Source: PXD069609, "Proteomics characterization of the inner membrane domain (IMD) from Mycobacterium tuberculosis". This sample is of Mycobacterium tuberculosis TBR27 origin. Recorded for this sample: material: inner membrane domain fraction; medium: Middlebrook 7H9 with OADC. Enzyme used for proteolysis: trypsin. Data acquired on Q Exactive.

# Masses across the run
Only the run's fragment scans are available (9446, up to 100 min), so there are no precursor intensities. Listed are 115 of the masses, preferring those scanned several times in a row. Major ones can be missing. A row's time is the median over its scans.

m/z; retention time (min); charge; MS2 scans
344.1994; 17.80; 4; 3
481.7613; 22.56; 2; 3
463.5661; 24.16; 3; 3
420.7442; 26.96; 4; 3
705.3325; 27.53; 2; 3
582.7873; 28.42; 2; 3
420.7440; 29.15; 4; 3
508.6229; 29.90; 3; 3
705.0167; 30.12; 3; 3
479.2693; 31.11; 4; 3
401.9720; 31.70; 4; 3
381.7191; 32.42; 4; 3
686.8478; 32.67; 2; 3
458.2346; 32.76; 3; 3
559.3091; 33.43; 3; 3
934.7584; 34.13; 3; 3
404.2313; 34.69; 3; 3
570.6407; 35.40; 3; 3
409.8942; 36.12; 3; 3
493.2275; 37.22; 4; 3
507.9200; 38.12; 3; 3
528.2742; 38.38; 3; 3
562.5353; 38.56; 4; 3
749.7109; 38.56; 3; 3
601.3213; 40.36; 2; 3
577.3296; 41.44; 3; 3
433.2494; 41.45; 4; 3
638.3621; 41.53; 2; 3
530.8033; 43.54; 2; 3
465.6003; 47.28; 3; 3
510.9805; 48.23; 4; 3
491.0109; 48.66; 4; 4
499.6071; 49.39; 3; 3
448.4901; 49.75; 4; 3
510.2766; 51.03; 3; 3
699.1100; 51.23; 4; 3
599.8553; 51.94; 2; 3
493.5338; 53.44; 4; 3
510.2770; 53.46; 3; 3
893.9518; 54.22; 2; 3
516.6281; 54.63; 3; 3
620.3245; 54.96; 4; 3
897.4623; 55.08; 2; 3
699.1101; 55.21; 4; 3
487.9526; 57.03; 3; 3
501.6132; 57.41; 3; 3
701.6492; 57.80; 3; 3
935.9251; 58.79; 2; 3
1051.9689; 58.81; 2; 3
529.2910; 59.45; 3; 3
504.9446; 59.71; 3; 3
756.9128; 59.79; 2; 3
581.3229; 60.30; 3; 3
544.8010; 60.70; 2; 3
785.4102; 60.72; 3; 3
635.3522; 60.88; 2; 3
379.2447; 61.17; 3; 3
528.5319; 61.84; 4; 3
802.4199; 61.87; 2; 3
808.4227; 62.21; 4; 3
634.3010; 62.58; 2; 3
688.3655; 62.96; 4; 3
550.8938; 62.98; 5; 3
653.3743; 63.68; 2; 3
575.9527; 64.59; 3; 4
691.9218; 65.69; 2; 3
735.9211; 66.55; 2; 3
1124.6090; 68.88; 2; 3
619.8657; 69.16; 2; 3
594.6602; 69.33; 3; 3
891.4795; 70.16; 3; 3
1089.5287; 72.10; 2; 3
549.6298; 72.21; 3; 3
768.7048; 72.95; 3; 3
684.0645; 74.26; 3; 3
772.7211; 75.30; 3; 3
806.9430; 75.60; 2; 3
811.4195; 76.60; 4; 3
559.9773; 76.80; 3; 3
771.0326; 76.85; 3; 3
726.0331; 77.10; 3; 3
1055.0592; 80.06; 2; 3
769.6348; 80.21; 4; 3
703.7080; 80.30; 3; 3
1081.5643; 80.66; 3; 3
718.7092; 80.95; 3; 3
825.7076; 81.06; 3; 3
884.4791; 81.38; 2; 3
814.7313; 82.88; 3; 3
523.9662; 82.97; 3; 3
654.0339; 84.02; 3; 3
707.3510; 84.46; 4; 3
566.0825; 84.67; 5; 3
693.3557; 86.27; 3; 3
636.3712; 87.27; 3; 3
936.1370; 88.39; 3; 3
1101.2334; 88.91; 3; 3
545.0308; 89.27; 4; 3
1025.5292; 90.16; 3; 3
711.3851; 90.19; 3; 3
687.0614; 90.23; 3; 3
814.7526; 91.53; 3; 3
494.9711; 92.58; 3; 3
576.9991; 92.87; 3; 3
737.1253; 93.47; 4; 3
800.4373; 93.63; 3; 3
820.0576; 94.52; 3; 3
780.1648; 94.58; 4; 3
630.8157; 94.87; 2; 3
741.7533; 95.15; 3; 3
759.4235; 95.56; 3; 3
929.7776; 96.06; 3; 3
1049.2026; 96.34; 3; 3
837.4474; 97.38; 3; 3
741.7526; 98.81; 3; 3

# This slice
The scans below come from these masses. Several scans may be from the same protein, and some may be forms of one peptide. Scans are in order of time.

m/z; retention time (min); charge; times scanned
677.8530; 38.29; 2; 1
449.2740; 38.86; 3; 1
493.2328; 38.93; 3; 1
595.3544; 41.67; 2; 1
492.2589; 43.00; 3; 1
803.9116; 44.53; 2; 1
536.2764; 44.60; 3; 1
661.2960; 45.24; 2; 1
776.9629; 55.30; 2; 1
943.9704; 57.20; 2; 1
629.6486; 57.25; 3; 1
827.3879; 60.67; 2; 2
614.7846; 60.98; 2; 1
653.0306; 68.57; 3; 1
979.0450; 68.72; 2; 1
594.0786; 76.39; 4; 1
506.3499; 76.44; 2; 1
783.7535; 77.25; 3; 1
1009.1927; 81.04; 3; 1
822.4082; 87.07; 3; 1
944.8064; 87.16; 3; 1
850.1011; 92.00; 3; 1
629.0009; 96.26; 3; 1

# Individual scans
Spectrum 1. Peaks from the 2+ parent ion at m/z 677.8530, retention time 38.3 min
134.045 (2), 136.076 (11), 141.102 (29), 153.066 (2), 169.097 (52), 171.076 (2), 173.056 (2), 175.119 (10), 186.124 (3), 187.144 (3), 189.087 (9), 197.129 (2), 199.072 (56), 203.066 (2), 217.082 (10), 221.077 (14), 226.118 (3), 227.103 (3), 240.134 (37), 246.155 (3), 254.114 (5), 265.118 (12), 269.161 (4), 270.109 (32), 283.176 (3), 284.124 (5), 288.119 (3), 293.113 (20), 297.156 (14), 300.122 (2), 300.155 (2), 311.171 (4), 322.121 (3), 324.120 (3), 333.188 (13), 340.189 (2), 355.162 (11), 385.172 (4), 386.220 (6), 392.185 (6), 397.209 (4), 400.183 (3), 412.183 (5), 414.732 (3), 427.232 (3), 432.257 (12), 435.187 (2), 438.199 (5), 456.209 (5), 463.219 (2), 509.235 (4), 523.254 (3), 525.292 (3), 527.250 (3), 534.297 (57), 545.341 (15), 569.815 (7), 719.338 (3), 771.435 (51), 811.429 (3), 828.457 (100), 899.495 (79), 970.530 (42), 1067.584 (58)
Proposed peptides:
1. DTAPAAGPELVSAR, very strong, 99%
Source protein: Uncharacterized protein Rv2047c (Rv2047c, P9WIH5)
Labelled peaks: int(AP-28) (141.102) | int(AP) (169.097) | y1 (175.119) | a2 (189.087) | b2-18 (199.072) | b2 (217.082) | int(AGP) (226.118) | int(PE) (227.103) | int(APA) (240.134) | y2 (246.155) | b3-18 (270.109) | int(GPE) (284.124) | b3 (288.119) | int(PAAG) (297.156) | int(APAA) (311.171) | y3 (333.188) | int(PEL) (340.189) | int(AGPE) (355.162) | b4 (385.172) | y7^2 (386.220) | int(GPEL) (397.209) | y8^2 (414.732) | y4 (432.257) | b5-18 (438.199) | b5 (456.209) | b6-18 (509.235) | int(PAAGPE) (523.254) | y11-18^2 (525.292) | b6 (527.250) | y11^2 (534.297) | y5 (545.341) | y12^2 (569.815) | y7 (771.435) | y8-17 (811.429) | y8 (828.457) | y9 (899.495) | y10 (970.530) | y11 (1067.584)

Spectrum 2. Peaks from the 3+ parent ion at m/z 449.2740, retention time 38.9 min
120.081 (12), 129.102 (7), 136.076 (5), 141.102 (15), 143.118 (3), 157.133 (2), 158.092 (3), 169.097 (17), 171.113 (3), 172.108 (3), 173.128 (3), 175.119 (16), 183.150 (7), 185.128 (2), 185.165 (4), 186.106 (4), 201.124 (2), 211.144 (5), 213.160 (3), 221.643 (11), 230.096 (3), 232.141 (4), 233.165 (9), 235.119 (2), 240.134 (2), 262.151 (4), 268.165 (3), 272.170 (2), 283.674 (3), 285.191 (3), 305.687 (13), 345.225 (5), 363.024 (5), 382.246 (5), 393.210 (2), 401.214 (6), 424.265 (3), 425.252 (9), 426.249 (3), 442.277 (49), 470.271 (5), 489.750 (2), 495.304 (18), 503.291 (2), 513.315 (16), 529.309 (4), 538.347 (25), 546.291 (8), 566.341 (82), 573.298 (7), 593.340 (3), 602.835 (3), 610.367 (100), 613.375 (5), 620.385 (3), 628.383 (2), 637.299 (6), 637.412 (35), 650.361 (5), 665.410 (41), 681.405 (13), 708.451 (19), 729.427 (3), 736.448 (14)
Proposed peptides:
1. RLAPGAVAPAPLGR, very strong, 99%
Source protein: tRNA (adenine(58)-N(1))-methyltransferase TrmI (trmI, P9WFZ1)
Labelled peaks: int(AP-28) (141.102) | int(AV-28) (143.118) | int(LA-28) (157.133) | y1-17 (158.092) | int(AP) (169.097) | int(AV) (171.113) | y1 (175.119) | int(PL-28) (183.150) | int(LA) (185.128) | int(PL) (211.144) | y4^2 (221.643) | y2 (232.141) | int(APA) (240.134) | int(VAP) (268.165) | b6^2 (283.674) | y6^2 (305.687) | y3 (345.225) | y4-18 (424.265) | y4-17 (425.252) | y4-17 iso1 (426.249) | y4 (442.277) | b5 (495.304) | y11^2 (503.291) | y5 (513.315) | a6 (538.347) | b6 (566.341) | y6-17 (593.340) | y6 (610.367) | a7 (637.412) | b7 (665.410) | y7 (681.405) | a8 (708.451) | b8 (736.448)

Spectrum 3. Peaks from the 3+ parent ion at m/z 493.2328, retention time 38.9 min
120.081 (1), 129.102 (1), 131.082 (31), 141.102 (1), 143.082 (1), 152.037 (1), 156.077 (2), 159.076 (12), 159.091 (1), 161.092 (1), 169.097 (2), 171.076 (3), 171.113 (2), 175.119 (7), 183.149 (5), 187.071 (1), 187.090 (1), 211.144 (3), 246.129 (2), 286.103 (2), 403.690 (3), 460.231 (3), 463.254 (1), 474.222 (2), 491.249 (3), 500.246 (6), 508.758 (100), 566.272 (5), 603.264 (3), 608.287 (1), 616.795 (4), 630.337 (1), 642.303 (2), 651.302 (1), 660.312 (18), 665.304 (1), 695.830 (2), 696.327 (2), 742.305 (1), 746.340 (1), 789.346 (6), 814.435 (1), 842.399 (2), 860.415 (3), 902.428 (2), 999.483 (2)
Proposed peptides:
1. SASTDPLWEC(+57.02)RR, very strong, 99%
Source protein: FkbM family methyltransferase (noeI, A0A0U0QVB2)
Labelled peaks: a2 (131.082) | b2 (159.076) | imm(W) (159.091) | y1 (175.119) | int(PL-28) (183.149) | int(PL) (211.144) | y3^2 (246.129) | y5^2 (403.690) | y6^2 (460.231) | y3-17 (474.222) | y3 (491.249) | y7-17^2 (500.246) | y7^2 (508.758) | y8^2 (566.272) | y4-17 (603.264) | y9-17^2 (608.287) | y9^2 (616.795) | y10-18^2 (651.302) | y10^2 (660.312) | y11^2 (695.830) | y11^2 iso1 (696.327) | y5-17 (789.346) | int(PLWEC(+57.02)R) (842.399) | y6-17 (902.428) | y7-17 (999.483)

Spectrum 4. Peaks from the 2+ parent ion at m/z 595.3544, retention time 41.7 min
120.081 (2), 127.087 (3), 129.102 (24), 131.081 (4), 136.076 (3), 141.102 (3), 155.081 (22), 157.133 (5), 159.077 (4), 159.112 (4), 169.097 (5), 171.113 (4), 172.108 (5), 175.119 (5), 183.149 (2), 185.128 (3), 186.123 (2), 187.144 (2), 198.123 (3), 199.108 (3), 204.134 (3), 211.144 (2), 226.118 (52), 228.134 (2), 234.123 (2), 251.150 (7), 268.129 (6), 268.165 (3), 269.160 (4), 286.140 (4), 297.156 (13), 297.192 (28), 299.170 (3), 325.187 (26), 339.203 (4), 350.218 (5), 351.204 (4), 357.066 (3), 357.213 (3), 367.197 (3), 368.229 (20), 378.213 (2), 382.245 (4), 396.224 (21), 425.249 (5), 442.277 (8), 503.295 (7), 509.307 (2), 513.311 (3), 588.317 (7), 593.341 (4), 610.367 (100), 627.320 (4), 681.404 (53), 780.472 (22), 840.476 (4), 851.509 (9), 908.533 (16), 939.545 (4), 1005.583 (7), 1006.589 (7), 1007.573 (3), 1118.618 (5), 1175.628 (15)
Compared with scan 2, the neutral mass is about 156.11 Da lighter. The peaks in common include that scan's y1, y4, y5, y6, y7 and y11^2. Moved by the same mass: that scan's b5 to 339.203 (b4 here), b7 to 509.307 (b6 here).
Proposed peptides:
1. LAPGAVAPAPLGR, very strong, 99%
Source protein: tRNA (adenine(58)-N(1))-methyltransferase TrmI (trmI, P9WFZ1)
Labelled peaks: int(PG-28) (127.087) | int(AP-28) (141.102) | int(PG) (155.081) | a2 (157.133) | int(AP) (169.097) | int(AV) (171.113) | y1 (175.119) | int(PL-28) (183.149) | b2 (185.128) | int(PL) (211.144) | int(APG) (226.118) | int(GAV) (228.134) | int(VAP) (268.165) | int(APGA) (297.156) | int(GAVA) (299.170) | int(PGAV) (325.187) | b4 (339.203) | int(PGAVA) (396.224) | y4-17 (425.249) | y4 (442.277) | y11^2 (503.295) | b6 (509.307) | y5 (513.311) | y6-17 (593.341) | y6 (610.367) | y7 (681.404) | y8 (780.472) | y9 (851.509) | y10 (908.533) | y11 (1005.583) | y11 iso1 (1006.589)

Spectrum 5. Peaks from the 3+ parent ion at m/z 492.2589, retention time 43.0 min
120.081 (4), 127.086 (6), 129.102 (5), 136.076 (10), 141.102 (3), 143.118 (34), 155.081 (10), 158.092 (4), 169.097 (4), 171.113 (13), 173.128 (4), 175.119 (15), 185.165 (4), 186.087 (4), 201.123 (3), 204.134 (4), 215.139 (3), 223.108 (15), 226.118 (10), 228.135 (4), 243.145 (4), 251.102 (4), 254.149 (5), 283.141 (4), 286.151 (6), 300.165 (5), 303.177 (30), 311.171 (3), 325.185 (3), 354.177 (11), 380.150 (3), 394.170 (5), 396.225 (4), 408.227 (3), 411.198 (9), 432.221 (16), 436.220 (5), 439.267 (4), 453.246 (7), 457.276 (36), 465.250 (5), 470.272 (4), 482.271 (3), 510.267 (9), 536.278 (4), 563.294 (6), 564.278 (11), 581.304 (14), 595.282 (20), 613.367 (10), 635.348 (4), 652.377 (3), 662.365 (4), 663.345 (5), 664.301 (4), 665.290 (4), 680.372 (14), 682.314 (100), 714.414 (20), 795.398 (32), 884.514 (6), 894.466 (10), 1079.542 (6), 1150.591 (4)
Proposed peptides:
1. AVGPAGQVISYEQR, very strong, 99%
Source protein: tRNA (adenine(58)-N(1))-methyltransferase TrmI (trmI, P9WFZ1)
Labelled peaks: int(GP-28) (127.086) | imm(Y) (136.076) | int(PA-28) (141.102) | a2 (143.118) | int(GP) (155.081) | y1-17 (158.092) | int(PA) (169.097) | b2 (171.113) | int(IS-28) (173.128) | y1 (175.119) | int(GQ) (186.087) | int(IS) (201.123) | int(SY-28) (223.108) | int(GPA) (226.118) | b3 (228.135) | int(SY) (251.102) | int(VGP) (254.149) | int(GPAG) (283.141) | y2-17 (286.151) | y2 (303.177) | b4 (325.185) | int(PAGQ) (354.177) | int(SYE) (380.150) | b5 (396.225) | y3 (432.221) | b6 (453.246) | b7-18 (563.294) | b7-17 (564.278) | b7 (581.304) | y4 (595.282) | a8 (652.377) | b8-18 (662.365) | b8-17 (663.345) | y5-18 (664.301) | y5-17 (665.290) | b8 (680.372) | y5 (682.314) | y6 (795.398) | y7 (894.466) | y9 (1079.542) | y10 (1150.591)

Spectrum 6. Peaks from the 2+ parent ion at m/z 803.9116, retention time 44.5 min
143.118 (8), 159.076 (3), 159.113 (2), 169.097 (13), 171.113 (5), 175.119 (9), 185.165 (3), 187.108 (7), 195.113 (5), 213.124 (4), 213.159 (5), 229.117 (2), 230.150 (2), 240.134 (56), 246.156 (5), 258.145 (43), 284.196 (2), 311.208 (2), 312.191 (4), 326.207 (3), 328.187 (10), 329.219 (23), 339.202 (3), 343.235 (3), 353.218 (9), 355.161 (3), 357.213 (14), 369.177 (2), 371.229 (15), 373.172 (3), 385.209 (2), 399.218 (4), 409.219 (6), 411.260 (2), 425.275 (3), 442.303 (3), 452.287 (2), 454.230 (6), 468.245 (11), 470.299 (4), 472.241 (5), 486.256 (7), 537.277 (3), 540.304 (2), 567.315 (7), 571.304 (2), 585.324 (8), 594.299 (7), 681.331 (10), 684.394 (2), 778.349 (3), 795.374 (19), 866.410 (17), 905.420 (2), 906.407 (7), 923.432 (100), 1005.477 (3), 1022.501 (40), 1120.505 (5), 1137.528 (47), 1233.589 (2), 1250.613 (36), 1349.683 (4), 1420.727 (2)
Proposed peptides:
1. VSAVLDVGANSGQYAR, very strong, 99%
Source protein: FkbM family methyltransferase (noeI, A0A0U0QVB2)
Labelled peaks: int(AV-28) (143.118) | int(SA) (159.076) | a2 (159.113) | b2-18 (169.097) | int(AV) (171.113) | y1 (175.119) | int(VL-28) (185.165) | b2 (187.108) | int(VL) (213.159) | int(LD) (229.117) | a3 (230.150) | b3-18 (240.134) | y2 (246.156) | b3 (258.145) | int(AVL) (284.196) | int(VLD) (328.187) | a4 (329.219) | b4-18 (339.202) | b4 (357.213) | int(SAVL) (371.229) | int(LDVG) (385.209) | int(AVLD) (399.218) | y3 (409.219) | a5 (442.303) | b5-18 (452.287) | b5 (470.299) | y4 (537.277) | b6-18 (567.315) | b6 (585.324) | y5 (594.299) | y6 (681.331) | b7 (684.394) | y7-17 (778.349) | y7 (795.374) | y8 (866.410) | y9-18 (905.420) | y9-17 (906.407) | y9 (923.432) | y10-17 (1005.477) | y10 (1022.501) | y11-17 (1120.505) | y11 (1137.528) | y12-17 (1233.589) | y12 (1250.613) | y13 (1349.683) | y14 (1420.727)

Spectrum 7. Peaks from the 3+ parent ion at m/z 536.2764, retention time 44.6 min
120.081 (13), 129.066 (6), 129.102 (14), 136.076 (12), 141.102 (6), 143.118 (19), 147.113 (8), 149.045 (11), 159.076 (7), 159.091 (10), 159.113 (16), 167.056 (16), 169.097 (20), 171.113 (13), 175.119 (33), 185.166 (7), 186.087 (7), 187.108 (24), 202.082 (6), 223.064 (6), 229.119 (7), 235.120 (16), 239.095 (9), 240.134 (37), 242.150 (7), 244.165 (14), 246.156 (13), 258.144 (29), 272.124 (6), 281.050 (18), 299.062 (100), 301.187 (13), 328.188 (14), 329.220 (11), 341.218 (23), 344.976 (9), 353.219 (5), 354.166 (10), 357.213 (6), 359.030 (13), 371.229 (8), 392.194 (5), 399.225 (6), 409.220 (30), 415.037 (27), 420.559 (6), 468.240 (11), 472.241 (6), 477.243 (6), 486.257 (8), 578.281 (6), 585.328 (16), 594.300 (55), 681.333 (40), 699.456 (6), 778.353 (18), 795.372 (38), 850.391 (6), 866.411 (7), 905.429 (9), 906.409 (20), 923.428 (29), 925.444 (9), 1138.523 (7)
Same neutral mass as scan 6, in a different charge state and at about the same time. Shared peaks include scan 6's y1, y2, y3, y5, y6, y7, y8 and y9.
Proposed peptides:
1. VSAVLDVGANSGQYAR, very strong, 99%
Source protein: FkbM family methyltransferase (noeI, A0A0U0QVB2)
Labelled peaks: int(GA) (129.066) | imm(Y) (136.076) | int(AV-28) (143.118) | int(SA) (159.076) | a2 (159.113) | b2-18 (169.097) | int(AV) (171.113) | y1 (175.119) | int(AN) (186.087) | b2 (187.108) | int(NS) (202.082) | int(LD) (229.119) | b3-18 (240.134) | y2 (246.156) | b3 (258.144) | int(DVG) (272.124) | int(VLD) (328.188) | a4 (329.220) | b4 (357.213) | int(SAVL) (371.229) | y3-17 (392.194) | int(AVLD) (399.225) | y3 (409.220) | b6 (585.328) | y5 (594.300) | y6 (681.333) | y7-17 (778.353) | y7 (795.372) | y8 (866.411) | y9-18 (905.429) | y9-17 (906.409) | y9 (923.428)

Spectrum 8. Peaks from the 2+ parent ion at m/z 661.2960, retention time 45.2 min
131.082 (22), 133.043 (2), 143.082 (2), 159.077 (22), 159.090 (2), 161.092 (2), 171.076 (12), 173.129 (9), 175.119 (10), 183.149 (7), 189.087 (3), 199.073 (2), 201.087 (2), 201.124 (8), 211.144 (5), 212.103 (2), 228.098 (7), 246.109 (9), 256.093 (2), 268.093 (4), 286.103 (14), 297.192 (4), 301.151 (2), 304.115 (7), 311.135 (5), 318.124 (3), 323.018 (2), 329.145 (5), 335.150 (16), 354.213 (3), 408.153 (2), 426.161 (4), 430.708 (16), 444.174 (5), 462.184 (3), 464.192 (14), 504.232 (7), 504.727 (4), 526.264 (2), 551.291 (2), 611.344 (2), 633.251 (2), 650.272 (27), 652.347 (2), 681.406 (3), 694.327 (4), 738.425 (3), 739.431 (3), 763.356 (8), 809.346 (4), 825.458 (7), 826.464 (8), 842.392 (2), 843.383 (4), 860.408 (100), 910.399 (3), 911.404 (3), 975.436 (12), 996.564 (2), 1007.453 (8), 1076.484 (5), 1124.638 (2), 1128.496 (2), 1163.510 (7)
Compared with scan 3, this peptide measures about 156.10 Da lighter. Recurring here: scan 3's b2 and y1. Moved by the same mass, divided by the ion's charge: that scan's y3 to 335.150 (y2 here), y7^2 to 430.708 (y6^2 here).
Proposed peptides:
1. SASTDPLWEC(+57.02)R, very strong, 99%
Source protein: FkbM family methyltransferase (noeI, A0A0U0QVB2)
Labelled peaks: a2 (131.082) | imm(C(cam)) (133.043) | b2 (159.077) | imm(W) (159.090) | int(ST-28) (161.092) | int(ST-18) (171.076) | y1 (175.119) | int(PL-28) (183.149) | int(ST) (189.087) | int(PL) (211.144) | b3-18 (228.098) | b3 (246.109) | int(STD-18) (286.103) | int(STD) (304.115) | y2-17 (318.124) | b4-18 (329.145) | y2 (335.150) | y6^2 (430.708) | b5-18 (444.174) | b5 (462.184) | y3 (464.192) | int(PLWE) (526.264) | y4-17 (633.251) | y4 (650.272) | y5 (763.356) | y6-18 (842.392) | y6-17 (843.383) | y6 (860.408) | y7 (975.436) | y8 (1076.484) | y9 (1163.510)

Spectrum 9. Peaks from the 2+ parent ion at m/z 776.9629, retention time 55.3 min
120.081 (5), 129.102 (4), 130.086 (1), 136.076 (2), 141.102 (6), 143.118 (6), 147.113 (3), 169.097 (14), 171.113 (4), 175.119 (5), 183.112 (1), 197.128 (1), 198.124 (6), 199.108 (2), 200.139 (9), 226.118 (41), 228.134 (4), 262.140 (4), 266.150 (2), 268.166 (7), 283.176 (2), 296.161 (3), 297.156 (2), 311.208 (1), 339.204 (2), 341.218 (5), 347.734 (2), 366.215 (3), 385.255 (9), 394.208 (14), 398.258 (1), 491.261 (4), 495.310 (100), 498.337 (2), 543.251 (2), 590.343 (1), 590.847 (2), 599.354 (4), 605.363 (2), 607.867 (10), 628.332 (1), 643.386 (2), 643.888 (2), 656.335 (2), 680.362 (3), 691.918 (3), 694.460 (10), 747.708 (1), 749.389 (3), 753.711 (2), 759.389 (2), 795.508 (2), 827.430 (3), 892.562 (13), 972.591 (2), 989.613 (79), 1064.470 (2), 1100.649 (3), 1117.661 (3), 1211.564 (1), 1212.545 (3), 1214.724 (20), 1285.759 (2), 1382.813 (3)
Proposed peptides:
1. AVPAPQPPTPVIPLR, very strong, 99%
Source protein: Uncharacterized protein Rv2047c (Rv2047c, P9WIH5)
Labelled peaks: int(PA-28) (141.102) | a2 (143.118) | int(PA) (169.097) | b2 (171.113) | y1 (175.119) | int(VP) (197.128) | int(PQ-28) (198.124) | int(PT) (199.108) | int(PQ) (226.118) | int(PAP) (266.150) | b3 (268.166) | int(PPT) (296.161) | int(APQ) (297.156) | a4 (311.208) | b4 (339.204) | y3 (385.255) | int(PAPQ) (394.208) | y7^2 (398.258) | int(PAPQP) (491.261) | y9^2 (495.310) | y4 (498.337) | y11-17^2 (599.354) | int(PPTPVI) (605.363) | y11^2 (607.867) | y12^2 (643.386) | y12^2 iso1 (643.888) | y13^2 (691.918) | y6 (694.460) | y7 (795.508) | y8 (892.562) | y9-17 (972.591) | y9 (989.613) | y10-17 (1100.649) | y10 (1117.661) | y11 (1214.724) | y12 (1285.759) | y13 (1382.813)

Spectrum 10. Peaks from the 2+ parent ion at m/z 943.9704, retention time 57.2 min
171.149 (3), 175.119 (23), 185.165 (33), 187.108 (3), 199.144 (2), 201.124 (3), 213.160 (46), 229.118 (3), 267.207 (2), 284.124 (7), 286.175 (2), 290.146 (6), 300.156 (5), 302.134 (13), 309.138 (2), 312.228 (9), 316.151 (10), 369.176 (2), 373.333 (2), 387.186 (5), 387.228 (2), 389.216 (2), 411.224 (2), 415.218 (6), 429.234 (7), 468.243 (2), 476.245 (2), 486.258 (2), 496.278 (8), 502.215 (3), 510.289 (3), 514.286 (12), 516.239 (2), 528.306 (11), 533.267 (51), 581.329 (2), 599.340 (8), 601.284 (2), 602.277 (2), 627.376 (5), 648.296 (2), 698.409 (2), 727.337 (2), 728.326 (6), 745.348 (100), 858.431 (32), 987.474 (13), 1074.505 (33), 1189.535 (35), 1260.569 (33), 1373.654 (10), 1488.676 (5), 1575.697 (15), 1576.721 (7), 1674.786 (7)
Proposed peptides:
1. LVVSDLADSELPDGSVDR, very strong, 99%
Source protein: tRNA (adenine(58)-N(1))-methyltransferase TrmI (trmI, P9WFZ1)
Labelled peaks: int(VV-28) (171.149) | y1 (175.119) | a2 (185.165) | int(VS) (187.108) | int(VV) (199.144) | int(DL-28) (201.124) | b2 (213.160) | int(DL) (229.118) | int(VSD-18) (284.124) | int(VVS) (286.175) | y2 (290.146) | int(DLA) (300.156) | int(VSD) (302.134) | b3 (312.228) | int(SDL) (316.151) | int(SDLA) (387.186) | y3 (389.216) | int(VSDL) (415.218) | y4 (476.245) | b5-18 (496.278) | b5 (514.286) | y5-17 (516.239) | y5 (533.267) | b6 (627.376) | y6 (648.296) | b7 (698.409) | y7-18 (727.337) | y7-17 (728.326) | y7 (745.348) | y8 (858.431) | y9 (987.474) | y10 (1074.505) | y11 (1189.535) | y12 (1260.569) | y13 (1373.654) | y14 (1488.676) | y15 (1575.697) | y15 iso1 (1576.721) | y16 (1674.786)

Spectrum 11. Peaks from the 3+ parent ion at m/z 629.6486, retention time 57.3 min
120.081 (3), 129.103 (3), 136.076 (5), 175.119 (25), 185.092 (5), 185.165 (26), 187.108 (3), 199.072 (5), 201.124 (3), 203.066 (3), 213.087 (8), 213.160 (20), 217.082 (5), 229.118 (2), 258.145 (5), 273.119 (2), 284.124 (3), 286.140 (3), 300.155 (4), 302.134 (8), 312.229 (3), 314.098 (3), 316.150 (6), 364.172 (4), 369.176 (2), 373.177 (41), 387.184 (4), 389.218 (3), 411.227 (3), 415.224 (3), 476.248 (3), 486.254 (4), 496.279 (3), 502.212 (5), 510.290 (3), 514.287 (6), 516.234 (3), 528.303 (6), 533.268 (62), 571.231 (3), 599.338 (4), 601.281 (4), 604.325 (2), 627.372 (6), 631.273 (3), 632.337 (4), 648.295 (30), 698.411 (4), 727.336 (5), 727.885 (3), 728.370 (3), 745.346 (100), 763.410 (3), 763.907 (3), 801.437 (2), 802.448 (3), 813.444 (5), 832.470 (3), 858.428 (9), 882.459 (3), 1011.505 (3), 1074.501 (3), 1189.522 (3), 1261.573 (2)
Same neutral mass as scan 10, at another charge and at about the same time. Shared peaks include scan 10's y3, y4, y5, y6, y7, y8, y10 and y11.
Proposed peptides:
1. LVVSDLADSELPDGSVDR, very strong, 99%
Source protein: tRNA (adenine(58)-N(1))-methyltransferase TrmI (trmI, P9WFZ1)
Labelled peaks: y1 (175.119) | int(PD-28) (185.092) | a2 (185.165) | int(VS) (187.108) | int(SE-18) (199.072) | int(DL-28) (201.124) | int(SD) (203.066) | int(PD) (213.087) | b2 (213.160) | int(SE) (217.082) | int(DL) (229.118) | y2-17 (273.119) | int(VSD-18) (284.124) | int(DLA) (300.155) | int(VSD) (302.134) | b3 (312.229) | int(SDL) (316.150) | y7-18^2 (364.172) | y7^2 (373.177) | int(SDLA) (387.184) | y3 (389.218) | int(VSDL) (415.224) | y4 (476.248) | b5-18 (496.279) | b5 (514.287) | y5 (533.268) | int(PDGSVD) (571.231) | b6 (627.372) | y6-17 (631.273) | y6 (648.295) | b7 (698.411) | y7-18 (727.336) | y7 (745.346) | b8 (813.444) | y8 (858.428) | b9-18 (882.459) | b10-18 (1011.505) | y10 (1074.501) | y11 (1189.522)

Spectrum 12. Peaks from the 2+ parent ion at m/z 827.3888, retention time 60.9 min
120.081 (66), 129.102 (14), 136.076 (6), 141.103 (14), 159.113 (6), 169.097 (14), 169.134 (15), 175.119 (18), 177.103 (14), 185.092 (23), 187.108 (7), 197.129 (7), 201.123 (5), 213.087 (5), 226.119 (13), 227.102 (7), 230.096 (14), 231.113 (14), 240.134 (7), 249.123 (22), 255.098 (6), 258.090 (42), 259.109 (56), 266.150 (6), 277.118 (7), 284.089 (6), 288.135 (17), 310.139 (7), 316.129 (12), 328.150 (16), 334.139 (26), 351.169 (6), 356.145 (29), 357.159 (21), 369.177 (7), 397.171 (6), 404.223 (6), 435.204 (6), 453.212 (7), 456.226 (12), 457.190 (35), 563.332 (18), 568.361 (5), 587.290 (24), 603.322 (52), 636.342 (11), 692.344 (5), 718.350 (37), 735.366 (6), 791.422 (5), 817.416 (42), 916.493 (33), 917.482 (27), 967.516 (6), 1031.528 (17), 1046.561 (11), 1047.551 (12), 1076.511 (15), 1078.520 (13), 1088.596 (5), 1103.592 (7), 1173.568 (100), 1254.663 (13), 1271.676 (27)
Proposed peptides:
1. EFGFPC(+57.02)VVDAQGATR, very strong, 99%
Source protein: Uncharacterized protein Rv2047c (Rv2047c, P9WIH5)
Labelled peaks: imm(F) (120.081) | y1 (175.119) | int(PC(+57.02)-28) (230.096) | a2 (249.123) | int(PC(+57.02)) (258.090) | b2-18 (259.109) | b2 (277.118) | b3-18 (316.129) | b3 (334.139) | y7-17^2 (351.169) | int(PC(+57.02)V) (357.159) | y4 (404.223) | int(PC(+57.02)VV) (456.226) | y11^2 (587.290) | y6 (603.322) | y7 (718.350) | y8 (817.416) | y9 (916.493) | y9 iso1 (917.482) | y10 (1076.511) | y11 (1173.568)

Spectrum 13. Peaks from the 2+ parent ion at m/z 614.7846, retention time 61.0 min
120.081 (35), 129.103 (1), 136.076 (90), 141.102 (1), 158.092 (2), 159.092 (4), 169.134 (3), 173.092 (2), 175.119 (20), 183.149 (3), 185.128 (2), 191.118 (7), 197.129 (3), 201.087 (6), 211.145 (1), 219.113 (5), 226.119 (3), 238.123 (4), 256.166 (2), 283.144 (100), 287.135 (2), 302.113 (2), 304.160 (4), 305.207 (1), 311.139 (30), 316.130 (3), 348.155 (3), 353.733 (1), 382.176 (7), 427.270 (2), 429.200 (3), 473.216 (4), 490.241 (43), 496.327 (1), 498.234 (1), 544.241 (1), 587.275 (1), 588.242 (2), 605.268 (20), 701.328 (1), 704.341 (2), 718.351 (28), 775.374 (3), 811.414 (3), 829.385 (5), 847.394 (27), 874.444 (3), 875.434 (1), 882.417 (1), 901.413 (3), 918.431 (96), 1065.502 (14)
Proposed peptides:
1. YFAELDWER, very strong, 99%
Source protein: FkbM family methyltransferase (noeI, A0A0U0QVB2)
Labelled peaks: imm(F) (120.081) | imm(Y) (136.076) | y1-17 (158.092) | imm(W) (159.092) | int(AE-28) (173.092) | y1 (175.119) | int(FA-28) (191.118) | int(AE) (201.087) | int(FA) (219.113) | a2 (283.144) | y2-17 (287.135) | int(DW) (302.113) | y2 (304.160) | b2 (311.139) | int(WE) (316.130) | int(FAE) (348.155) | b3 (382.176) | int(AELD) (429.200) | y3-17 (473.216) | y3 (490.241) | int(ELDW) (544.241) | y4-17 (588.242) | y4 (605.268) | y5-17 (701.328) | y5 (718.351) | y6-18 (829.385) | y6 (847.394) | y7-17 (901.413) | y7 (918.431) | y8 (1065.502)

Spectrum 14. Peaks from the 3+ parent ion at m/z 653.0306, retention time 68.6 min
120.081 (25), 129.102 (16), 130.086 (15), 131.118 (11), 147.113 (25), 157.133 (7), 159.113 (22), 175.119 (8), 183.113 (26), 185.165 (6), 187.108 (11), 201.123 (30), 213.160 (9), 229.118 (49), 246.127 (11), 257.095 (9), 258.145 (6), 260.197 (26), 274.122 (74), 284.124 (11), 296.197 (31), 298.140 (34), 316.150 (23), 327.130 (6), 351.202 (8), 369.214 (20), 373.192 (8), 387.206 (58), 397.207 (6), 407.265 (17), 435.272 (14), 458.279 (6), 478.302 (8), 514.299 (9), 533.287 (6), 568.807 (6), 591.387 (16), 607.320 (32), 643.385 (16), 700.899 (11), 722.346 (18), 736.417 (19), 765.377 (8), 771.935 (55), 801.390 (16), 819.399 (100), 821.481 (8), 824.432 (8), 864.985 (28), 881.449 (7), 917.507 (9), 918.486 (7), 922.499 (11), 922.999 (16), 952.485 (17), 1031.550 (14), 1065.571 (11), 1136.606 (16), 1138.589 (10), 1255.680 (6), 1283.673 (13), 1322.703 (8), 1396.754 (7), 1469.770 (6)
Proposed peptides:
1. LDSVAADVLRPNDIAFLK, very strong, 99%
Source protein: FkbM family methyltransferase (noeI, A0A0U0QVB2)
Labelled peaks: imm(F) (120.081) | y1-18 (129.102) | y1-17 (130.086) | y1 (147.113) | int(SV-28) (159.113) | int(VL-28) (185.165) | int(SV) (187.108) | a2 (201.123) | int(VL) (213.160) | b2 (229.118) | int(SVA) (258.145) | y2 (260.197) | y5^2 (296.197) | b3-18 (298.140) | b3 (316.150) | int(PND) (327.130) | b4-18 (397.207) | y3 (407.265) | y4 (478.302) | y5 (591.387) | y11^2 (643.385) | y12^2 (700.899) | y13^2 (736.417) | y14^2 (771.935) | y16^2 (864.985) | y8 (917.507) | y17^2 (922.499) | y17^2 iso1 (922.999)

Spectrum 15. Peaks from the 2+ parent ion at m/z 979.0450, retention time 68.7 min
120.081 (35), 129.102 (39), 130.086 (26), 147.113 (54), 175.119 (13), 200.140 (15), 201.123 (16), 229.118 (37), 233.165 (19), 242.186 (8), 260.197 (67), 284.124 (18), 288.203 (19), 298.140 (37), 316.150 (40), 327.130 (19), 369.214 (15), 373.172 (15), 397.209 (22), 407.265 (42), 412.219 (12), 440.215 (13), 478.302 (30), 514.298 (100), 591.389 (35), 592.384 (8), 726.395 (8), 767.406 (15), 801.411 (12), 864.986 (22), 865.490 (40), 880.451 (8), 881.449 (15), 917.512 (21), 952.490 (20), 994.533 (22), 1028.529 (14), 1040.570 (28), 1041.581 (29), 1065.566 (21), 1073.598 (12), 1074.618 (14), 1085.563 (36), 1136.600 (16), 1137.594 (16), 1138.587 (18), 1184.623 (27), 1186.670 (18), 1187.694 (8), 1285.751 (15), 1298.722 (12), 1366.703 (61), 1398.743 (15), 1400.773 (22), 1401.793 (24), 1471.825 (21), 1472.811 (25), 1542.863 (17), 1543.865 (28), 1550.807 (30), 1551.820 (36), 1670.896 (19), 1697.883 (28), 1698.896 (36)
Same neutral mass as scan 14, at another charge and at about the same time. Shared peaks include that scan's b3, y1, y2, y3, y4, y5, y8 and y16^2.
Proposed peptides:
1. LDSVAADVLRPNDIAFLK, very strong, 99%
Source protein: FkbM family methyltransferase (noeI, A0A0U0QVB2)
Labelled peaks: imm(F) (120.081) | y1-18 (129.102) | y1-17 (130.086) | y1 (147.113) | a2 (201.123) | b2 (229.118) | y2-18 (242.186) | y2 (260.197) | b3-18 (298.140) | b3 (316.150) | int(PND) (327.130) | int(DSVA) (373.172) | b4-18 (397.209) | y3 (407.265) | int(PNDI) (440.215) | y4 (478.302) | y5 (591.389) | y5 iso1 (592.384) | b15-17^2 (767.406) | y16^2 (864.986) | y16^2 iso1 (865.490) | y8 (917.512) | b10 (1040.570) | b10 iso1 (1041.581) | y9 (1073.598) | y9 iso1 (1074.618) | y11 (1285.751) | b13 (1366.703) | y12 (1400.773) | y12 iso1 (1401.793) | y13 (1471.825) | y13 iso1 (1472.811) | y14 (1542.863) | y14 iso1 (1543.865) | b15 (1550.807) | b15 iso1 (1551.820) | b16 (1697.883) | b16 iso1 (1698.896)

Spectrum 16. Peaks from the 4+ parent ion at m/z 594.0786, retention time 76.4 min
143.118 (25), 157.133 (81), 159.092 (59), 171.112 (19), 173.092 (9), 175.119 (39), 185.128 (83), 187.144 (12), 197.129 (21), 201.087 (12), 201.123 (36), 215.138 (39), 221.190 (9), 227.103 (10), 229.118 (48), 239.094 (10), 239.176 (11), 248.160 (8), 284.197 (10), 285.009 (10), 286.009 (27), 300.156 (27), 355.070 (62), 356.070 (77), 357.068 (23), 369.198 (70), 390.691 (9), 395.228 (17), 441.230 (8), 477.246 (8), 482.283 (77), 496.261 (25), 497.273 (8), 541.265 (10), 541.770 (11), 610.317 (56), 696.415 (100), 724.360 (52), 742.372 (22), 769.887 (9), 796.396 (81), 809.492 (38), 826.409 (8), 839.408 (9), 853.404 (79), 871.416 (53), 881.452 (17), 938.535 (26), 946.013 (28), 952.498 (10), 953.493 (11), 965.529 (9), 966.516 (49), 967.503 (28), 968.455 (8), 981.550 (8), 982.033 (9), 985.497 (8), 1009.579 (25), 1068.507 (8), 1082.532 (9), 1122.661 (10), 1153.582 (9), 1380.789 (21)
Proposed peptides:
1. LAVEAPEFHSAVLAELTLIGHR, very strong, 99%
Source protein: Uncharacterized protein Rv2047c (Rv2047c, P9WIH5)
Labelled peaks: a2 (157.133) | y1 (175.119) | b2 (185.128) | b3 (284.197) | int(AVE) (300.156) | y3 (369.198) | b4-18 (395.228) | y4 (482.283) | b10^2 (541.265) | b10^2 iso1 (541.770) | y6 (696.415) | y7 (809.492) | y8 (938.535) | y9 (1009.579) | y10 (1122.661)

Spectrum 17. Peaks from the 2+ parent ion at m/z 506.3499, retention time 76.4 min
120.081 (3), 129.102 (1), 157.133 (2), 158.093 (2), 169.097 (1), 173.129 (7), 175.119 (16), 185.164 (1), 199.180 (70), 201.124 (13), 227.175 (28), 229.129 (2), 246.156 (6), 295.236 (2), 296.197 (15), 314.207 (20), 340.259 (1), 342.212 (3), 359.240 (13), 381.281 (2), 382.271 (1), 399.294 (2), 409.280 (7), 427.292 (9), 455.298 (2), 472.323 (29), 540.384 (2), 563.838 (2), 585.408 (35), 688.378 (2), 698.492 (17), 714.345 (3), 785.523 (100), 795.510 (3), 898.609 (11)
Proposed peptides:
1. LLSLILLAR, very strong, 99%
Source protein: Uncharacterized protein Rv2047c (Rv2047c, P9WIH5)
Labelled peaks: y1-17 (158.093) | int(LS-28) (173.129) | y1 (175.119) | a2 (199.180) | int(LS) (201.124) | b2 (227.175) | y2-17 (229.129) | y2 (246.156) | b3-18 (296.197) | b3 (314.207) | int(LIL) (340.259) | y3-17 (342.212) | y3 (359.240) | a4 (399.294) | b4-18 (409.280) | b4 (427.292) | y4-17 (455.298) | y4 (472.323) | y5 (585.408) | y6 (698.492) | y7 (785.523) | y8 (898.609)

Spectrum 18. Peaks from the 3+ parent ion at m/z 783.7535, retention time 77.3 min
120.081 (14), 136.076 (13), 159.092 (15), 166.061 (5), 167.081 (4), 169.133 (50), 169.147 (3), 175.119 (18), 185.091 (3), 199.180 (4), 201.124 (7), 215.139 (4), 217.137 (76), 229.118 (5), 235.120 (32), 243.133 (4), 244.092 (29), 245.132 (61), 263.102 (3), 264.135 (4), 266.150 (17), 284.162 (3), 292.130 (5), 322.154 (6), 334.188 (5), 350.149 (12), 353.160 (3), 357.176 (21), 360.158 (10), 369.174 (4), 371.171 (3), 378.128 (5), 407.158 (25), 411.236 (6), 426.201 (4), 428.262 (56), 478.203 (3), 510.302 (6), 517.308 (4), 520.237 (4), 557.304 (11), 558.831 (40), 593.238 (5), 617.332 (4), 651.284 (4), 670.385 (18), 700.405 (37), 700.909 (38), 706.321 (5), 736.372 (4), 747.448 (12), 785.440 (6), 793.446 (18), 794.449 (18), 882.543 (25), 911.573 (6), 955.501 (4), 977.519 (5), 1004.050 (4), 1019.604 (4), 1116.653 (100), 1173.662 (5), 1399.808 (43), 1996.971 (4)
Proposed peptides:
1. IMLDQYWPSVPHVLIEPGVR, very strong, 99%
Source protein: Type III pantothenate kinase (coaX, P9WPA1)
Labelled peaks: imm(Y) (136.076) | imm(W) (159.092) | int(PS-18) (167.081) | y1 (175.119) | int(PS) (185.091) | int(LD-28) (201.124) | int(IE-28) (215.139) | a2 (217.137) | int(LD) (229.118) | int(PH) (235.120) | int(IE) (243.133) | int(DQ) (244.092) | b2 (245.132) | int(QY-28) (264.135) | int(PSV-18) (266.150) | int(PSV) (284.162) | int(QY) (292.130) | int(YW-28) (322.154) | int(VPH) (334.188) | int(YW) (350.149) | int(WPS-18) (353.160) | int(LDQ) (357.176) | int(MLD) (360.158) | int(WPS) (371.171) | int(DQY) (407.158) | y4-17 (411.236) | y4 (428.262) | int(QYW) (478.203) | y9^2 (510.302) | int(LDQY) (520.237) | y5 (557.304) | y10^2 (558.831) | int(DQYW) (593.238) | int(PSVPHV) (617.332) | y6 (670.385) | y13^2 (700.405) | y13^2 iso1 (700.909) | y14^2 (793.446) | y8 (882.543) | y9 (1019.604) | y10 (1116.653) | y13 (1399.808)

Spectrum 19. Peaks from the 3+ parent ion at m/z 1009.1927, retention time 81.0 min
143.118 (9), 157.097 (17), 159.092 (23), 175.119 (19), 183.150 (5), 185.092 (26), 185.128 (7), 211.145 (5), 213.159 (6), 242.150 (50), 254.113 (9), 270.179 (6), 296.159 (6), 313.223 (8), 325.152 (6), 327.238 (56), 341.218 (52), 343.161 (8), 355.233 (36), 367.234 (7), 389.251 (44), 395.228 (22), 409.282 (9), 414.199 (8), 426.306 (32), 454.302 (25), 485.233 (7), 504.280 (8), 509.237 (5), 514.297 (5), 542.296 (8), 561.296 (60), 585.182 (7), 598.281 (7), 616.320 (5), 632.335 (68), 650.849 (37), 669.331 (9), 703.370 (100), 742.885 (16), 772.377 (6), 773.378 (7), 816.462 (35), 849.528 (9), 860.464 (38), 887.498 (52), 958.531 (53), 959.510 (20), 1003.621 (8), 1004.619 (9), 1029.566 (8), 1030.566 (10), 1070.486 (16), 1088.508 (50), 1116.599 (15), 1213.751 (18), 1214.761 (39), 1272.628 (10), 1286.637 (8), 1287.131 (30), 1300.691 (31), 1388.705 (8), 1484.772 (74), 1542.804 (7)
Proposed peptides:
1. LAGIVPPTVFSGSWEPSPSSAAALAAGDTLR, very strong, 99%
Source protein: Uncharacterized protein Rv2047c (Rv2047c, P9WIH5)
Labelled peaks: int(PS-28) (157.097) | imm(W) (159.092) | y1 (175.119) | int(PS) (185.092) | b2 (185.128) | int(IV) (213.159) | b3 (242.150) | int(GIV) (270.179) | int(PPT) (296.159) | a4 (327.238) | int(AGIV) (341.218) | int(PSSA) (343.161) | b4 (355.233) | int(GIVP) (367.234) | y3 (389.251) | int(VPPT) (395.228) | int(PSSAA) (414.199) | a5 (426.306) | b5 (454.302) | int(PSSAAA) (485.233) | y4 (504.280) | int(PPTVF) (542.296) | y5 (561.296) | y6 (632.335) | y14^2 (650.849) | y7 (703.370) | y16^2 (742.885) | y8 (816.462) | y9 (887.498) | y10 (958.531) | y11 (1029.566) | y11 iso1 (1030.566) | y12 (1116.599) | y26^2 (1286.637) | y14 (1300.691) | y16 (1484.772)

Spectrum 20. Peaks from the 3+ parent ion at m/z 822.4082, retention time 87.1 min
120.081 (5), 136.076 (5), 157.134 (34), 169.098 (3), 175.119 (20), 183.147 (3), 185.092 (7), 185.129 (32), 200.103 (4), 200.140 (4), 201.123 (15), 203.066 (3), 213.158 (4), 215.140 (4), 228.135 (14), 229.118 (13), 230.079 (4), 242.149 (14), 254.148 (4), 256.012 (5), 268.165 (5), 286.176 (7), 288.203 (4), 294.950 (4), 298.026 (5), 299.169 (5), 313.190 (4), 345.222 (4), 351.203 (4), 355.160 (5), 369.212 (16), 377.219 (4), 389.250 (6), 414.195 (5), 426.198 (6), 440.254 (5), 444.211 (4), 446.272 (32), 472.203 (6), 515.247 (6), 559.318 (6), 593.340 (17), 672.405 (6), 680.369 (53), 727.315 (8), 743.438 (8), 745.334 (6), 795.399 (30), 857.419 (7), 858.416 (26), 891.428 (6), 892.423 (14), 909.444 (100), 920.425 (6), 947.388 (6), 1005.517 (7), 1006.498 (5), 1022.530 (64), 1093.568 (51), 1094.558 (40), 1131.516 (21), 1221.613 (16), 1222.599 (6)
Proposed peptides:
1. ALTTAGDDLASDLQAINDSFGTLR, very strong, 99%
Source protein: Putative antitoxin VapB10 (vapB10, P9WLZ1)
Labelled peaks: imm(F) (120.081) | a2 (157.134) | y1 (175.119) | b2 (185.129) | int(QA) (200.103) | int(IN-28) (200.140) | int(DL-28) (201.123) | int(SD) (203.066) | int(LT) (215.140) | int(IN) (228.135) | int(DL) (229.118) | int(ND) (230.079) | int(LQ) (242.149) | b3-18 (268.165) | b3 (286.176) | y2 (288.203) | int(AIN) (299.169) | int(LQA) (313.190) | b4-18 (369.212) | y3 (389.250) | int(AIND) (414.195) | b5-18 (440.254) | int(SDLQ) (444.211) | y4 (446.272) | y5 (593.340) | y6 (680.369) | b8 (745.334) | y7 (795.399) | b9 (858.416) | y8-18 (891.428) | y8-17 (892.423) | y8 (909.444) | y9 (1022.530) | y10 (1093.568) | y10 iso1 (1094.558) | b12 (1131.516) | y11 (1221.613) | y11 iso1 (1222.599)

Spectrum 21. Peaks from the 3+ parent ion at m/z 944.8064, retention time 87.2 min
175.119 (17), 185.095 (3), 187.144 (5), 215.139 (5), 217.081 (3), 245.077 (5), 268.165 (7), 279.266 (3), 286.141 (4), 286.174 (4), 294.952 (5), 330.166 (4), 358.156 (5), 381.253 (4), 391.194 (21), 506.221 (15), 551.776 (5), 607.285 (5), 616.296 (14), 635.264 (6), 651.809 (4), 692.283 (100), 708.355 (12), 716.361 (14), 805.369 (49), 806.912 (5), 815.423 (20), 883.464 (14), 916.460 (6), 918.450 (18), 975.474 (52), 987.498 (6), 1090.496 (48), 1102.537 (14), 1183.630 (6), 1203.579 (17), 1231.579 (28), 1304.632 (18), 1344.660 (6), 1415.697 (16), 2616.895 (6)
Proposed peptides:
1. IRTESEVTADELALTIDGLIGEDSER, very strong, 99%
Source protein: Type III pantothenate kinase (coaX, P9WPA1)
Labelled peaks: y1 (175.119) | int(LT-28) (187.144) | int(LT) (215.139) | int(ES) (217.081) | int(DE) (245.077) | int(ALT-18) (268.165) | int(IDG) (286.141) | int(ALT) (286.174) | int(EVT) (330.166) | int(DEL) (358.156) | y3 (391.194) | y4 (506.221) | b10^2 (551.776) | b11-18^2 (607.285) | b11^2 (616.296) | y5 (635.264) | y6 (692.283) | b13^2 (708.355) | b6 (716.361) | y7 (805.369) | b15-17^2 (806.912) | b7 (815.423) | b8 (916.460) | y8 (918.450) | y9 (975.474) | b9 (987.498) | y10 (1090.496) | b10 (1102.537) | y11 (1203.579) | b11 (1231.579) | y12 (1304.632) | b12 (1344.660) | b13 (1415.697)

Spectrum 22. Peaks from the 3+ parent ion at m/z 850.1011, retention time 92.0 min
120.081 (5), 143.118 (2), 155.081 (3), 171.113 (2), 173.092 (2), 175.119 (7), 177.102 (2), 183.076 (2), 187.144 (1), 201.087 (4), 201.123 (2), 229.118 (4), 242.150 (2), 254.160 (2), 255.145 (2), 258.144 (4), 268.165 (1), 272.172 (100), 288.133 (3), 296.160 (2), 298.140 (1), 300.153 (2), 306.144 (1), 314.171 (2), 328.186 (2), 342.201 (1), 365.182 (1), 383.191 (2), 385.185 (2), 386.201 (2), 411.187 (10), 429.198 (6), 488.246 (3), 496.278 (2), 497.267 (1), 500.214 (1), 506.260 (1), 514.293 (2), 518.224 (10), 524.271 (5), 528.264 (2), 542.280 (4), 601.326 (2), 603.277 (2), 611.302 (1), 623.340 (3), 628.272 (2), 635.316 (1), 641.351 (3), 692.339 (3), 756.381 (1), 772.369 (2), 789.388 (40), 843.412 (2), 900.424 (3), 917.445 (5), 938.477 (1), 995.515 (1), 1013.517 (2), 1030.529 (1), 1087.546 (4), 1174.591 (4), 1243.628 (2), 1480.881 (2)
Proposed peptides:
1. EALDLVDSLGFTLSGLQPGFTDPR, very strong, 99%
Source protein: FkbM family methyltransferase (noeI, A0A0U0QVB2)
Labelled peaks: imm(F) (120.081) | int(LG-28) (143.118) | int(PG) (155.081) | int(LG) (171.113) | a2 (173.092) | y1 (175.119) | b2-18 (183.076) | b2 (201.087) | int(SL) (201.123) | int(LD) (229.118) | int(LQ) (242.150) | y2-18 (254.160) | y2-17 (255.145) | int(SLG) (258.144) | y2 (272.172) | int(GFT-18) (288.133) | b3-18 (296.160) | int(ALD) (300.153) | int(GFT) (306.144) | b3 (314.171) | int(DLV) (328.186) | int(LDL) (342.201) | int(SGLQ) (386.201) | b4-18 (411.187) | b4 (429.198) | y4 (488.246) | a5 (514.293) | int(PGFTD) (518.224) | b5-18 (524.271) | b5 (542.280) | b6-18 (623.340) | y5 (635.316) | b6 (641.351) | y6 (692.339) | b7 (756.381) | y7-17 (772.369) | y7 (789.388) | b8 (843.412) | y8-17 (900.424) | y8 (917.445) | b9-18 (938.477) | b10-18 (995.515) | b10 (1013.517) | y9 (1030.529) | y10 (1087.546) | y11 (1174.591) | b12-18 (1243.628)

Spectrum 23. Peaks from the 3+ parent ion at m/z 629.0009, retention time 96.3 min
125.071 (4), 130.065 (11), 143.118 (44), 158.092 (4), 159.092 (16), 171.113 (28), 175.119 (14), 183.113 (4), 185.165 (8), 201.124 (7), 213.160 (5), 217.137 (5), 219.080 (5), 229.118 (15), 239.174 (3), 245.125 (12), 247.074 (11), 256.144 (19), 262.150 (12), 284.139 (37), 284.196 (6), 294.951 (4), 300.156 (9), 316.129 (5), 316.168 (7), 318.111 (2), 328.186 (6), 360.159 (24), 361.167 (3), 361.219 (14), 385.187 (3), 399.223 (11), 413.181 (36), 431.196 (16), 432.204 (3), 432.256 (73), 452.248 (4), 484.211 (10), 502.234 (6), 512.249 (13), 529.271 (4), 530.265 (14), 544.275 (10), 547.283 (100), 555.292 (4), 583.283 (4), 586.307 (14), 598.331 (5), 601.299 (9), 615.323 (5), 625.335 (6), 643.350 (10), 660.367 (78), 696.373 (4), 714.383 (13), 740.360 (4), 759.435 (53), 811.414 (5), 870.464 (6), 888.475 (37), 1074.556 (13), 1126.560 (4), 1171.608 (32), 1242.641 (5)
Proposed peptides:
1. AVLDMLAPWEVLDAVSR, very strong, 99%
Source protein: tRNA (adenine(58)-N(1))-methyltransferase TrmI (trmI, P9WFZ1)
Labelled peaks: a2 (143.118) | y1-17 (158.092) | imm(W) (159.092) | b2 (171.113) | y1 (175.119) | int(VL-28) (185.165) | int(LD-28) (201.124) | int(VL) (213.160) | int(DM-28) (219.080) | int(LD) (229.118) | y2-17 (245.125) | int(DM) (247.074) | int(PW-28) (256.144) | y2 (262.150) | int(PW) (284.139) | b3 (284.196) | int(LDA) (300.156) | int(WE) (316.129) | int(MLA) (316.168) | int(VLD) (328.186) | int(LDM) (360.159) | int(LDM) iso1 (361.167) | y3 (361.219) | b4 (399.223) | int(PWE) (413.181) | int(DMLA) (431.196) | int(DMLA) iso1 (432.204) | y4 (432.256) | int(APWE) (484.211) | b5-18 (512.249) | y5-18 (529.271) | b5 (530.265) | y5 (547.283) | y10^2 (586.307) | b6-18 (625.335) | b6 (643.350) | y6 (660.367) | b7-18 (696.373) | b7 (714.383) | int(PWEVLD) (740.360) | y7 (759.435) | y8-18 (870.464) | y8 (888.475) | y9 (1074.556) | b10 (1126.560) | y10 (1171.608) | y11 (1242.641)

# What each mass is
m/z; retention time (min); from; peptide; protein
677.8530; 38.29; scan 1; DTAPAAGPELVSAR; Rv2047c
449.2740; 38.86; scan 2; RLAPGAVAPAPLGR; trmI
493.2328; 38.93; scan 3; SASTDPLWEC(+57.02)RR; noeI
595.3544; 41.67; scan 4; LAPGAVAPAPLGR; trmI
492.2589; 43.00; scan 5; AVGPAGQVISYEQR; trmI
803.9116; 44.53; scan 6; VSAVLDVGANSGQYAR; noeI
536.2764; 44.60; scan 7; VSAVLDVGANSGQYAR; noeI
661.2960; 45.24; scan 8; SASTDPLWEC(+57.02)R; noeI
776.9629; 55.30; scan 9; AVPAPQPPTPVIPLR; Rv2047c
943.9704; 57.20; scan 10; LVVSDLADSELPDGSVDR; trmI
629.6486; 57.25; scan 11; LVVSDLADSELPDGSVDR; trmI
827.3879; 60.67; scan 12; EFGFPC(+57.02)VVDAQGATR; Rv2047c
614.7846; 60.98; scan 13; YFAELDWER; noeI
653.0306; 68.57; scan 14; LDSVAADVLRPNDIAFLK; noeI
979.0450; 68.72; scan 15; LDSVAADVLRPNDIAFLK; noeI
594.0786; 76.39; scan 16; LAVEAPEFHSAVLAELTLIGHR; Rv2047c
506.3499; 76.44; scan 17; LLSLILLAR; Rv2047c
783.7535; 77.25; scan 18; IMLDQYWPSVPHVLIEPGVR; coaX
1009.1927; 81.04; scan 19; LAGIVPPTVFSGSWEPSPSSAAALAAGDTLR; Rv2047c
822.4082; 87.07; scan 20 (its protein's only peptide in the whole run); ALTTAGDDLASDLQAINDSFGTLR; vapB10 (rests on one peptide)
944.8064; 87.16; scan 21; IRTESEVTADELALTIDGLIGEDSER; coaX
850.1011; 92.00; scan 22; EALDLVDSLGFTLSGLQPGFTDPR; noeI
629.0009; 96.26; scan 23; AVLDMLAPWEVLDAVSR; trmI

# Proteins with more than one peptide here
- Scans 1, 9, 12, 16, 17 and 19: 6 peptides of Uncharacterized protein Rv2047c (Rv2047c, P9WIH5). These scans cover residues 478-486, 517-530, 562-583, 612-626, 707-737 and 803-817 of its 854 residues.
- Scans 2, 4, 5, 10, 11 and 23: 5 peptides of tRNA (adenine(58)-N(1))-methyltransferase TrmI (trmI, P9WFZ1). These scans cover residues 120-133, 157-191 and 260-273 of its 280 residues.
- Scans 3, 6, 7, 8, 13, 14, 15 and 22: 6 peptides of FkbM family methyltransferase (noeI, A0A0U0QVB2). These scans cover residues 32-40, 51-66, 93-104, 155-172 and 215-238 of its 254 residues.
- Scans 18 and 21: 2 peptides of Type III pantothenate kinase (coaX, P9WPA1). These scans cover residues 32-57 and 76-95 of its 272 residues.